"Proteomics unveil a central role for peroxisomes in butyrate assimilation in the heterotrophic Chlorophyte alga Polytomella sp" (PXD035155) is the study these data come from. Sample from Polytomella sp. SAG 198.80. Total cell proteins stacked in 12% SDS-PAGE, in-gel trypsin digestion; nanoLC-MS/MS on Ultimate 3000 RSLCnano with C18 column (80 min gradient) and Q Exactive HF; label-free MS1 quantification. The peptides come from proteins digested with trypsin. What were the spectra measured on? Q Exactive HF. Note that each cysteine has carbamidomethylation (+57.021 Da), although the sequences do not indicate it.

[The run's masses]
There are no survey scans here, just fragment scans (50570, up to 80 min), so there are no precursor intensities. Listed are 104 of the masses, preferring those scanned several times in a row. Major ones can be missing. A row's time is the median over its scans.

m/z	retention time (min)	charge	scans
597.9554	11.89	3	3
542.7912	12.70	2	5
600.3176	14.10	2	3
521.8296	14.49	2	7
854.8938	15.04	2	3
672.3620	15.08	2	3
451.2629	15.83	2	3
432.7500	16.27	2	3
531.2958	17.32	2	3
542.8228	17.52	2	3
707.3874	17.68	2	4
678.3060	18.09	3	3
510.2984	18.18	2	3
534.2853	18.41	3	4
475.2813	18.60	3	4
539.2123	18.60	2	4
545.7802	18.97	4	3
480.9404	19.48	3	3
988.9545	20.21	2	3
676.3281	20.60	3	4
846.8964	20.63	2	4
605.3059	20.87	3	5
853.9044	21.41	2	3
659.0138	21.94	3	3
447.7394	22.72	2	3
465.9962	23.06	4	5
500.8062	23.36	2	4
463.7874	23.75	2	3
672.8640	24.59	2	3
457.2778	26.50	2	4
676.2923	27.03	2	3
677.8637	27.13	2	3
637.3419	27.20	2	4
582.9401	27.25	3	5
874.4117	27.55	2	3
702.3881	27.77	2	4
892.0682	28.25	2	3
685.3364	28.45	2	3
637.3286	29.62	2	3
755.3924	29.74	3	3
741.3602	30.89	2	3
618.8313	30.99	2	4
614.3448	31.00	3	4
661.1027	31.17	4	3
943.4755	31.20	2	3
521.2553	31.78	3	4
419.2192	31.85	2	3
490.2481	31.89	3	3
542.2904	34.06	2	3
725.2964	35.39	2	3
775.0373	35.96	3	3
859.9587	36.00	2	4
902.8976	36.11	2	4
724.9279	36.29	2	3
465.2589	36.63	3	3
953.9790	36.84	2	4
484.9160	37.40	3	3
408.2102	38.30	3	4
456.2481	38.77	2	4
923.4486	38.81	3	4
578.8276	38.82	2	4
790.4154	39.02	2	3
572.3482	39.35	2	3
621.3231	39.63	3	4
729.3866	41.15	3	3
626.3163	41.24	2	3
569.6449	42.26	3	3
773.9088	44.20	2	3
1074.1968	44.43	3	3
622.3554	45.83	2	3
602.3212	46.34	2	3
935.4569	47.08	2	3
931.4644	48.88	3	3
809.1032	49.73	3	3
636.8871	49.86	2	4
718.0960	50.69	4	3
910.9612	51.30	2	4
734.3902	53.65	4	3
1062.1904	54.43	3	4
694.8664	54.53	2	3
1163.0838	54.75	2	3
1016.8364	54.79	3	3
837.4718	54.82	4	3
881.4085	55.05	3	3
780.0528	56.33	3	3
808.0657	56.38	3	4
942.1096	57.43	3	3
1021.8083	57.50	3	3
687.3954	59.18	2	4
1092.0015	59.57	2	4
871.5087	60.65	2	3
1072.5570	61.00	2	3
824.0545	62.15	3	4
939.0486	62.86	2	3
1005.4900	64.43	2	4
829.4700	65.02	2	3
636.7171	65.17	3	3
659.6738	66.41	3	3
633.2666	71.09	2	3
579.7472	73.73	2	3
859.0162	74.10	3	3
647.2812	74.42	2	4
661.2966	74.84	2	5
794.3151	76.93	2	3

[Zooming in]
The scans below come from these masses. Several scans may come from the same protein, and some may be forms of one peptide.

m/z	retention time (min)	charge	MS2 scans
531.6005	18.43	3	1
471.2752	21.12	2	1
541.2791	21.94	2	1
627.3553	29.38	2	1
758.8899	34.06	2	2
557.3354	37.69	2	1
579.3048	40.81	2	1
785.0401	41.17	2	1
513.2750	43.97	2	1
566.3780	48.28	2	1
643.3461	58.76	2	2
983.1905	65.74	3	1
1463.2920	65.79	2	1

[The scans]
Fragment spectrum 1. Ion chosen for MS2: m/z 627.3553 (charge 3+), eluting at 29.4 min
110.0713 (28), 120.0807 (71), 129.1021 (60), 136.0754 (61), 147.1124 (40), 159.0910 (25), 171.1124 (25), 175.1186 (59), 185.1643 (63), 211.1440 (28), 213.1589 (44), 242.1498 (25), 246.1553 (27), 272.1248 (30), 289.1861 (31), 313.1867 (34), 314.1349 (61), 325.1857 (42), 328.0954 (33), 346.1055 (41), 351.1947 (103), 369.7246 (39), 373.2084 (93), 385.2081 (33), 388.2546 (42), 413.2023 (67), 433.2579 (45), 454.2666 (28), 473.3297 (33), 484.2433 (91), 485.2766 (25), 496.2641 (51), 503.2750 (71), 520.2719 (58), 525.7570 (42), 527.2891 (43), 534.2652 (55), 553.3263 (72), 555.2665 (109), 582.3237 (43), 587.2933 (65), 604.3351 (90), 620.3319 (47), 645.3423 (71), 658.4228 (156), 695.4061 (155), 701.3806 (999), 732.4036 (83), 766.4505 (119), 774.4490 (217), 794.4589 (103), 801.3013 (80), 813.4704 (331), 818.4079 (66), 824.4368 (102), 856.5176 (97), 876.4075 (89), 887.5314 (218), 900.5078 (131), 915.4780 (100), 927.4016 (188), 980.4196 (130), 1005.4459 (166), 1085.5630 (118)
Call: LQKDPLVAAELPTDVAAK with an M+1 precursor
Assignment confidence: 99%
Protein: Uncharacterized protein (PPAR00522_LOCUS11244, A0A7S0V1N6, Polytomella parva)
Peak identities:
147.11 → y1
289.19 → y3
388.25 → y4
503.28 → y5
604.34 → y6
701.38 → y7
351.19 → y7++
242.15 → b2
485.28 → b4
582.32 → b5
695.41 → b6
433.26 → b8++
129.10 → y1-H2O
272.12 → internal AAE
314.13 → internal PTD
385.21 → internal AAEL
413.20 → internal PTDV
454.27 → internal KDPL

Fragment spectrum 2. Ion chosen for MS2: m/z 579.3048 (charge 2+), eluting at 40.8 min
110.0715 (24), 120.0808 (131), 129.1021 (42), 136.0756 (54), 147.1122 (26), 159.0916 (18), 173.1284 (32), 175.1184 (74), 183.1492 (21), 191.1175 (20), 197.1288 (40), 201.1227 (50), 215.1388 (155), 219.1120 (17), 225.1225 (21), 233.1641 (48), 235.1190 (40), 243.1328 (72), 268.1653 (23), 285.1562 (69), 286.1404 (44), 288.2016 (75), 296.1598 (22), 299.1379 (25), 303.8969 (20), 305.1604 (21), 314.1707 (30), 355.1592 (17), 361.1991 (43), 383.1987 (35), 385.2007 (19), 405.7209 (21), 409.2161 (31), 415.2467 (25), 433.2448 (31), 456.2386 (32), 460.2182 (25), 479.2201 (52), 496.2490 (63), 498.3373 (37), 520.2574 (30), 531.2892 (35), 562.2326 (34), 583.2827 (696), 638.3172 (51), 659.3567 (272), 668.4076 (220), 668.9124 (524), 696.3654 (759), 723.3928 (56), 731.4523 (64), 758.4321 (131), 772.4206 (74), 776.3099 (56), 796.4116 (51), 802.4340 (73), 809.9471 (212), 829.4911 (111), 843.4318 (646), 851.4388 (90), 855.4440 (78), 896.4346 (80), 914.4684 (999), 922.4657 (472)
Call: ELAFLSSSFR with an M+1 precursor
Assignment confidence: 99%
Protein: Uncharacterized protein (PPAR00522_LOCUS1013, A0A7S0UMY4, Polytomella parva)
Peak identities:
175.12 → y1
409.22 → y3
496.25 → y4
583.28 → y5
696.37 → y6
843.43 → y7
914.47 → y8
243.13 → b2
314.17 → b3
305.16 → y2-NH3
479.22 → y4-NH3
225.12 → b2-H2O
296.16 → b3-H2O
215.14 → a2
173.13 → internal LS-CO
191.12 → internal AF-CO
201.12 → internal LS
219.11 → internal AF
120.08 → Imm-F

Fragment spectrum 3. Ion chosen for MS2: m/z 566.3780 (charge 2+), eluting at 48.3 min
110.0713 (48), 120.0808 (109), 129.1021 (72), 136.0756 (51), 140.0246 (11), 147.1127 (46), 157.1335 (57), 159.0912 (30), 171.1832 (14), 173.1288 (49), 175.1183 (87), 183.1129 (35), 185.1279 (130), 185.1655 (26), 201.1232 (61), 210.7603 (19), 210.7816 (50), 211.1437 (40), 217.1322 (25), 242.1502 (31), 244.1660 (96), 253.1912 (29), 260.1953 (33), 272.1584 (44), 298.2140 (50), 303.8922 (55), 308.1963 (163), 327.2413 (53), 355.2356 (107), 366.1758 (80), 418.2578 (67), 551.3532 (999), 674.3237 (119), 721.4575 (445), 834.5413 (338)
Call: IAILGLPPLPK
Assignment confidence: 95%
Protein: Glucosidase II subunit alpha (PPAR00522_LOCUS7393, A0A7S0UX36, Polytomella parva)
Peak identities:
147.11 → y1
244.17 → y2
551.35 → y5
721.46 → y7
834.54 → y8
185.13 → b2
298.21 → b3
129.10 → y1-H2O
157.13 → a2
211.14 → internal LP
308.20 → internal LPP
355.24 → internal AILG

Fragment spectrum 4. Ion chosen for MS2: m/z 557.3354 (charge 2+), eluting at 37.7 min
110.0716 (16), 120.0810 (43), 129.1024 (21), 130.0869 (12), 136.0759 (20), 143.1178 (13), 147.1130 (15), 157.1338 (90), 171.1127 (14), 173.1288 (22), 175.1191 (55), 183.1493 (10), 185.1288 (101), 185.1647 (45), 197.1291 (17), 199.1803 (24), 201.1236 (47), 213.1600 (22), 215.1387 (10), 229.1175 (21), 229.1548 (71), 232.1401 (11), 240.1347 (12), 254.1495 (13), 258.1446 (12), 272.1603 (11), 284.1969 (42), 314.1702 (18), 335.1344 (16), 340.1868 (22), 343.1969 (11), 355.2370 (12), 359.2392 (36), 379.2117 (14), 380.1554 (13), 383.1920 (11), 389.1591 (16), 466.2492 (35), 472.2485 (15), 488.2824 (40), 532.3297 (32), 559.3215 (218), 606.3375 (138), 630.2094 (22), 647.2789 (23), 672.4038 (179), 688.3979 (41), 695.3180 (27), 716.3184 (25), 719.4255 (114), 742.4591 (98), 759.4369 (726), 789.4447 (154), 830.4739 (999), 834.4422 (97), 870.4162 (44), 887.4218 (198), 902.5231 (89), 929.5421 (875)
Call: AIVASLAELAR
Assignment confidence: 99%
Protein: Aromatic amino acid beta-eliminating lyase/threonine aldolase domain-containing protein (PPAR00522_LOCUS6177, A0A7S0YAR5, Polytomella parva)
Peak identities:
175.12 → y1
359.24 → y3
488.28 → y4
559.32 → y5
672.40 → y6
759.44 → y7
830.47 → y8
929.54 → y9
185.13 → b2
284.20 → b3
355.24 → b4
157.13 → a2
143.12 → internal VA-CO
171.11 → internal VA
173.13 → internal SL-CO
185.16 → internal IV-CO
201.12 → internal SL
213.16 → internal IV
240.13 → internal VAS-H2O
254.15 → internal ASL-H2O
258.14 → internal VAS
272.16 → internal ASL
314.17 → internal LAE
343.20 → internal ASLA

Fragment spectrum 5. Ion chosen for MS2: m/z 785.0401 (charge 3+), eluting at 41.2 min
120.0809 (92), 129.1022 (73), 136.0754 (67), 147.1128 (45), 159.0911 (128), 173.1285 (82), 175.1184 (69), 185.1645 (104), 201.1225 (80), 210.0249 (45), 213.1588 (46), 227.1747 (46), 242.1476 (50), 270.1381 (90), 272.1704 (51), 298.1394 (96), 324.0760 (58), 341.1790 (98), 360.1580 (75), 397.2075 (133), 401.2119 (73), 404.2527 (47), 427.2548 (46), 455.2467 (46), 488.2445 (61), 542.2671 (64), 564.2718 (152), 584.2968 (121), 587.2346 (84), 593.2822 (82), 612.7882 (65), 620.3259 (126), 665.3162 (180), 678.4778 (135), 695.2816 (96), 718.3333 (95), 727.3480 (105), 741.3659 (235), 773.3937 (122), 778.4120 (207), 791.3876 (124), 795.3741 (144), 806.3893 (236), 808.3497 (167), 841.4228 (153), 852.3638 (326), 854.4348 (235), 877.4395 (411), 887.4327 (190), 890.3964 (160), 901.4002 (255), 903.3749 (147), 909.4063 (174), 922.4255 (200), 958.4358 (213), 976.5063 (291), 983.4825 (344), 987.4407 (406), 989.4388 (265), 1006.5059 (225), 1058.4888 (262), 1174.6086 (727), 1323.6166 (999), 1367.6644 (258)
Call: RPGLDMALEM[+15.9949]SELDLTYPER with an M+1 precursor
Assignment confidence: 90%
Protein: Glucose-6-phosphate 1-dehydrogenase (PPAR00522_LOCUS2443, A0A7S0ULJ0, Polytomella parva)
Peak identities:
175.12 → y1
401.21 → y3
564.27 → y4
665.32 → y5
778.41 → y6
1006.51 → y8
806.39 → y13++
741.37 → b7
854.43 → b8
983.48 → b9
136.08 → Imm-Y

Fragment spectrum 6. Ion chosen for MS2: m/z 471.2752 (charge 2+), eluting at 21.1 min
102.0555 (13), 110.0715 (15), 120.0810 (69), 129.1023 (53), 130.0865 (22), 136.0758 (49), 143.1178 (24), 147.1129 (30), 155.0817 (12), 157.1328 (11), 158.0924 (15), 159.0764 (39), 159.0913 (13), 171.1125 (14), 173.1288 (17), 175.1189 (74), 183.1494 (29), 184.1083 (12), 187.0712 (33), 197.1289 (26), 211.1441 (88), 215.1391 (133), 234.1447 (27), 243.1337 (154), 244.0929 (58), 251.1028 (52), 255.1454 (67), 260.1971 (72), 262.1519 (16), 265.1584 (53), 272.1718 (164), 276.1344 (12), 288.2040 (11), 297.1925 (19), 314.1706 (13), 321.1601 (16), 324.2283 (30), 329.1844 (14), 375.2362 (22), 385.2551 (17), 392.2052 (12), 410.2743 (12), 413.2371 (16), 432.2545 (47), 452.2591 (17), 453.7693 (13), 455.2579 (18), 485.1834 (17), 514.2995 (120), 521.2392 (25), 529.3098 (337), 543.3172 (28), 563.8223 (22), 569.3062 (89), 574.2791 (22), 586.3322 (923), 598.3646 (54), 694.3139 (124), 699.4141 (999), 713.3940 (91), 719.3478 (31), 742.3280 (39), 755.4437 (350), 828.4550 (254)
Call: LEIGPGLSR
Assignment confidence: 99%
Protein: Uncharacterized protein (PPAR00522_LOCUS11244, A0A7S0V1N6, Polytomella parva)
Peak identities:
175.12 → y1
262.15 → y2
375.24 → y3
432.25 → y4
529.31 → y5
265.16 → y5++
586.33 → y6
699.41 → y7
828.46 → y8
243.13 → b2
413.24 → b4
158.09 → y1-NH3
569.31 → y6-NH3
215.14 → a2
143.12 → internal IG-CO
155.08 → internal GP
171.11 → internal IG
102.06 → Imm-E

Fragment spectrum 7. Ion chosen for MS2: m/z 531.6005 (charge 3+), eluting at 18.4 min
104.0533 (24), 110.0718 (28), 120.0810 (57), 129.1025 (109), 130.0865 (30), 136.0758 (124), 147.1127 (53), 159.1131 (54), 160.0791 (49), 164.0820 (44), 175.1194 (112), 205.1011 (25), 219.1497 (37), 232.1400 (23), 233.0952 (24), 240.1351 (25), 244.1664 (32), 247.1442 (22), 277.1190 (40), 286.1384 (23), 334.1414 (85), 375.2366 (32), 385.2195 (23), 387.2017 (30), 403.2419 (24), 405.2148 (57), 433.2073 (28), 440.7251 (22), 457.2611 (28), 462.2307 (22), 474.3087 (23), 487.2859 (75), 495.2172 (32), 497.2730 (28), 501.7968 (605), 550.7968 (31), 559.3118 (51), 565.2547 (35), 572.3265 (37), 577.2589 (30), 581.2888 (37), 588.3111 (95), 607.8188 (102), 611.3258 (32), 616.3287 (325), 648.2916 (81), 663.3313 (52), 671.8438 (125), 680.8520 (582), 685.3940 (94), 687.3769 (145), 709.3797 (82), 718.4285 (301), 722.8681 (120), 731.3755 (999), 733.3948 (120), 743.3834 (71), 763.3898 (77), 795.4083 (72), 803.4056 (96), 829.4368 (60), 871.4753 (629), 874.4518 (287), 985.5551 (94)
Call: MTENDGARPFVLSR
Assignment confidence: 99%
Protein: Glucosidase II subunit alpha (PPAR00522_LOCUS7393, A0A7S0UX36, Polytomella parva)
Peak identities:
175.12 → y1
375.24 → y3
474.31 → y4
718.43 → y6
501.80 → y9++
559.31 → y10++
616.33 → y11++
680.85 → y12++
731.38 → y13++
233.10 → b2
985.56 → y9-NH3
550.80 → y10-NH3++
607.82 → y11-NH3++
671.84 → y12-H2O++
722.87 → y13-NH3++
205.10 → a2
334.14 → a3
219.15 → internal FV-CO
247.14 → internal FV
104.05 → Imm-M
120.08 → Imm-F

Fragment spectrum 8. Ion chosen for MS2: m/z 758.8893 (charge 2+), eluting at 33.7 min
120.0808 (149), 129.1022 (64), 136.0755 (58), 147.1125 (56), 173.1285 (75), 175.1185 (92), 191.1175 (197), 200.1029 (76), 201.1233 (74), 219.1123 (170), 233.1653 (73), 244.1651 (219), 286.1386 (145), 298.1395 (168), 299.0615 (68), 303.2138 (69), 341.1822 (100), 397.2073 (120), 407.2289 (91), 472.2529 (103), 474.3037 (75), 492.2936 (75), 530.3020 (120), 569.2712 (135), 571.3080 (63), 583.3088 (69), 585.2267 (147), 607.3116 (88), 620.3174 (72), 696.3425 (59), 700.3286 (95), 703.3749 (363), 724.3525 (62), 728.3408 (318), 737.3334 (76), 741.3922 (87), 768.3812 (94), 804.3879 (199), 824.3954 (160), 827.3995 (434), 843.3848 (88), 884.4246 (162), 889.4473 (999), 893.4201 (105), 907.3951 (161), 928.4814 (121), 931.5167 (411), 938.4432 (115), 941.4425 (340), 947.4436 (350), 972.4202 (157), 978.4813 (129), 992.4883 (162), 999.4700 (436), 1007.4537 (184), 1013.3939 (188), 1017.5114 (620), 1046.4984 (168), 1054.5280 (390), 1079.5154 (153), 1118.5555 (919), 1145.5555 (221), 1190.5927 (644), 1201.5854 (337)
Call: LGDLTQWNDTVVR
Assignment confidence: 99%
Protein: Uncharacterized protein (PPAR00522_LOCUS11244, A0A7S0V1N6, Polytomella parva)
Peak identities:
175.12 → y1
474.30 → y4
703.37 → y6
889.45 → y7
1017.51 → y8
1118.56 → y9
286.14 → b3
607.31 → y10-H2O++

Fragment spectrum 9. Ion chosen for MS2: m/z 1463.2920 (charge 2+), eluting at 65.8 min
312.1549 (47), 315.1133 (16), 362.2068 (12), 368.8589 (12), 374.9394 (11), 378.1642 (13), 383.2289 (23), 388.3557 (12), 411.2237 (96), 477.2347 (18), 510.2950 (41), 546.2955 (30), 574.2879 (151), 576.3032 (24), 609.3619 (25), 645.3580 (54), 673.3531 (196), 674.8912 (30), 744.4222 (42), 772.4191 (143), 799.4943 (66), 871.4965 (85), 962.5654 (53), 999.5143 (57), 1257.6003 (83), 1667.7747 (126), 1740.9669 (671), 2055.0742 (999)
Call: VVPVDVYVPGCPPTAEGLLYGLLQLQK
Assignment confidence: 90%
Protein: NADH:ubiquinone oxidoreductase-like 20kDa subunit domain-containing protein (PPAR00522_LOCUS14610, A0A7S0V8A9, Polytomella parva)
Peak identities:
799.49 → y7
962.57 → y8
1740.97 → y16
2055.07 → y19
510.30 → b5
609.36 → b6
772.42 → b7
871.50 → b8
744.42 → a7
312.15 → internal PVD
315.11 → internal PGC
362.21 → internal VYV
378.16 → internal DVY
411.22 → internal VPVD
477.23 → internal VDVY
574.29 → internal PVDVY
673.35 → internal PVDVYV

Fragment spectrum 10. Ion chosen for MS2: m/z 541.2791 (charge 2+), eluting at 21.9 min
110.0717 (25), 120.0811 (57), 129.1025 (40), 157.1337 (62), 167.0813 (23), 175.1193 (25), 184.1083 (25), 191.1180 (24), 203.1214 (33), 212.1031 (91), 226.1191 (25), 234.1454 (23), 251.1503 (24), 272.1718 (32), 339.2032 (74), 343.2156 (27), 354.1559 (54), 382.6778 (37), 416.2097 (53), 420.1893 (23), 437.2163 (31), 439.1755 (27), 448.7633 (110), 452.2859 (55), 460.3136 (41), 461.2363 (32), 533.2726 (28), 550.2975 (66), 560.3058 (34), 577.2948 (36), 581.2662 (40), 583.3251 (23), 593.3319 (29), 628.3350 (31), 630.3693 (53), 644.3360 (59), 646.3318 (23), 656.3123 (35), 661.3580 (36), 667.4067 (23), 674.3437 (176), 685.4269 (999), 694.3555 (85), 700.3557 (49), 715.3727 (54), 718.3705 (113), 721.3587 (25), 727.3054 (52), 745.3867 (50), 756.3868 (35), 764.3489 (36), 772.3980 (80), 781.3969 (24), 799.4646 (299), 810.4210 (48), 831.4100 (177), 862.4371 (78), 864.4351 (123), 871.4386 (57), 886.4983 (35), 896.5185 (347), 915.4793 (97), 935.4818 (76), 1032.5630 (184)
Call: AFFAAATEPR with an M+1 precursor
Assignment confidence: 75%
Protein: Uncharacterized protein (PPAR00522_LOCUS11244, A0A7S0V1N6, Polytomella parva), if the peptide is right
Peak identities:
175.12 → y1
272.17 → y2
644.34 → y6
715.37 → y7
862.44 → y8
437.22 → b4
191.12 → a2
120.08 → Imm-F

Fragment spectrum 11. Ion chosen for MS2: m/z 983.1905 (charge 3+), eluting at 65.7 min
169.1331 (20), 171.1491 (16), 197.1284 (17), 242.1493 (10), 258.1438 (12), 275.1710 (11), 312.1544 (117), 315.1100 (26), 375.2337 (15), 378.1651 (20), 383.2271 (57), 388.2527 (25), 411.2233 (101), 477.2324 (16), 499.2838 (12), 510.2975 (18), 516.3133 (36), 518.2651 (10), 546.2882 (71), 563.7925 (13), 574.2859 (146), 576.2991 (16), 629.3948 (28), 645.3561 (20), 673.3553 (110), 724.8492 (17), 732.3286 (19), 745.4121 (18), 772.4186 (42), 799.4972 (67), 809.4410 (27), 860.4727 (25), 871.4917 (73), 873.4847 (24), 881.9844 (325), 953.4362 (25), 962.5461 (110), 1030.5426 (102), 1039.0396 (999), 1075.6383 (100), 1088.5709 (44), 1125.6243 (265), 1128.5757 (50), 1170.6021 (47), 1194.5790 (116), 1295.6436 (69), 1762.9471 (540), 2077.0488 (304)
Call: VVPVDVYVPGCPPTAEGLLYGLLQLQK and a sodium ion in place of a proton (+21.982 Da), position not fixed by the fragments
Assignment confidence: 40%
Protein: NADH:ubiquinone oxidoreductase-like 20kDa subunit domain-containing protein (PPAR00522_LOCUS14610, A0A7S0V8A9, Polytomella parva), if the peptide is right
Peak identities:
275.17 → y2
388.25 → y3
516.31 → y4
629.39 → y5
799.50 → y7
962.55 → y8
1075.64 → y9
1762.95 → y16
881.98 → y16++
2077.05 → y19
1039.04 → y19++
1088.57 → y20++
510.30 → b5
772.42 → b7
871.49 → b8
258.14 → y2-NH3
499.28 → y4-NH3
873.48 → y16-NH3++
1030.54 → y19-NH3++
171.15 → a2
169.13 → internal VP-CO
197.13 → internal VP
242.15 → internal LQ
312.15 → internal PVD
315.11 → internal PGC
378.17 → internal DVY
411.22 → internal VPVD
477.23 → internal VDVY
574.29 → internal PVDVY
673.36 → internal PVDVYV

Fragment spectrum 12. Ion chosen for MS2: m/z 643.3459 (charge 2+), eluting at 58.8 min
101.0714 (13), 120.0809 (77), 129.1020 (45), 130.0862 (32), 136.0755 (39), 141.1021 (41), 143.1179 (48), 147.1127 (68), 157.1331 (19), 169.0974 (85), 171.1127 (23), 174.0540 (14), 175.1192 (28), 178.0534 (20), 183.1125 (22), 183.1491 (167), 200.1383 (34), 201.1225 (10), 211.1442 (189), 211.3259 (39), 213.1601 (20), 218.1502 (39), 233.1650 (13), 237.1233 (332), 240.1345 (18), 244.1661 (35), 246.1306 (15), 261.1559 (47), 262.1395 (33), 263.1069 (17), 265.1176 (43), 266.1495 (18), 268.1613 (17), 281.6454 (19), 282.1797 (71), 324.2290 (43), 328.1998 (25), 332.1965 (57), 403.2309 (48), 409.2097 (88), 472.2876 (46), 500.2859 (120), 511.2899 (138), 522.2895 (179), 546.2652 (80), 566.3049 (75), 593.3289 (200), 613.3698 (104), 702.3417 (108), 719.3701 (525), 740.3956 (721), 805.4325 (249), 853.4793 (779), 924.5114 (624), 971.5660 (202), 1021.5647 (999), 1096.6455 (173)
Call: TYPAIFALFDK
Assignment confidence: 99%
Protein: Glucose-6-phosphate 1-dehydrogenase (PPAR00522_LOCUS2443, A0A7S0ULJ0, Polytomella parva)
Peak identities:
147.11 → y1
262.14 → y2
409.21 → y3
522.29 → y4
593.33 → y5
740.40 → y6
853.48 → y7
924.51 → y8
1021.56 → y9
511.29 → y9++
265.12 → b2
129.10 → y1-H2O
130.09 → y1-NH3
237.12 → a2
141.10 → internal PA-CO
169.10 → internal PA
282.18 → internal PAI
332.20 → internal AIF
403.23 → internal AIFA
500.29 → internal PAIFA
613.37 → internal PAIFAL
120.08 → Imm-F
136.08 → Imm-Y

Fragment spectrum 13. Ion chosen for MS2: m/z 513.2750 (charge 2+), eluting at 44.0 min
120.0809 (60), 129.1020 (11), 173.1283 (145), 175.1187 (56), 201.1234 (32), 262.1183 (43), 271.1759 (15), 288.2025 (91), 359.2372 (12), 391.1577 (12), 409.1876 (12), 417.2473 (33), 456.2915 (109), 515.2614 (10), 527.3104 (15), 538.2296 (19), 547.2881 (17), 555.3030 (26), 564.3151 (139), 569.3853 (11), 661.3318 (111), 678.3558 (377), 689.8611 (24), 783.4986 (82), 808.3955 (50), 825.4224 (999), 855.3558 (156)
Call: SLFNFEIR
Assignment confidence: 99%
Protein: Glucosidase II subunit alpha (PPAR00522_LOCUS7393, A0A7S0UX36, Polytomella parva)
Peak identities:
175.12 → y1
288.20 → y2
417.25 → y3
564.32 → y4
678.36 → y5
825.42 → y6
201.12 → b2
271.18 → y2-NH3
547.29 → y4-NH3
661.33 → y5-NH3
808.40 → y6-NH3
173.13 → a2
262.12 → internal FN
391.16 → internal NFE
409.19 → internal FNF
538.23 → internal FNFE
120.08 → Imm-F

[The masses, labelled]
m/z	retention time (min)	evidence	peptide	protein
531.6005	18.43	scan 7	MTENDGARPFVLSR	Glucosidase II subunit alpha (A0A7S0UX36)
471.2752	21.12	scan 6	LEIGPGLSR	Uncharacterized protein (A0A7S0V1N6)
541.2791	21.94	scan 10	AFFAAATEPR with an M+1 precursor (uncertain)	Uncharacterized protein (A0A7S0V1N6), if the peptide is right
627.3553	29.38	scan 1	LQKDPLVAAELPTDVAAK with an M+1 precursor	Uncharacterized protein (A0A7S0V1N6)
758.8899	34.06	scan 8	LGDLTQWNDTVVR	Uncharacterized protein (A0A7S0V1N6)
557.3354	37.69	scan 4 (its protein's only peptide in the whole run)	AIVASLAELAR	Aromatic amino acid beta-eliminating lyase/threonine aldolase domain-containing protein (A0A7S0YAR5) (rests on one peptide)
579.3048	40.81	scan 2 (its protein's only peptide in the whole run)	ELAFLSSSFR with an M+1 precursor	Uncharacterized protein (A0A7S0UMY4) (rests on one peptide)
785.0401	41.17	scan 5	RPGLDMALEM[+15.9949]SELDLTYPER with an M+1 precursor	Glucose-6-phosphate 1-dehydrogenase (A0A7S0ULJ0)
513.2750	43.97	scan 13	SLFNFEIR	Glucosidase II subunit alpha (A0A7S0UX36)
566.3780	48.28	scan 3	IAILGLPPLPK	Glucosidase II subunit alpha (A0A7S0UX36)
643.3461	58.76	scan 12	TYPAIFALFDK	Glucose-6-phosphate 1-dehydrogenase (A0A7S0ULJ0)
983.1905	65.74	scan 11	VVPVDVYVPGCPPTAEGLLYGLLQLQK with a sodium ion in place of a proton (+21.982 Da) (unlocalised) (only a guess)	NADH:ubiquinone oxidoreductase-like 20kDa subunit domain-containing protein (A0A7S0V8A9), if the peptide is right
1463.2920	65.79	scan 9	VVPVDVYVPGCPPTAEGLLYGLLQLQK	NADH:ubiquinone oxidoreductase-like 20kDa subunit domain-containing protein (A0A7S0V8A9)

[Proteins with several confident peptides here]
- Scans 1, 6 and 8: 3 peptides of Uncharacterized protein (PPAR00522_LOCUS11244, A0A7S0V1N6, Polytomella parva). These scans cover residues 4-12, 126-143 and 207-219 of its 509 residues. Scan 10 may belong here too.
- Scans 3, 7 and 13: 3 peptides of Glucosidase II subunit alpha (PPAR00522_LOCUS7393, A0A7S0UX36, Polytomella parva). These scans cover residues 166-173, 559-572 and 972-982 of its 1057 residues.
- Scans 5 and 12: 2 peptides of Glucose-6-phosphate 1-dehydrogenase (PPAR00522_LOCUS2443, A0A7S0ULJ0, Polytomella parva). These scans cover residues 221-231 and 626-645 of its 746 residues.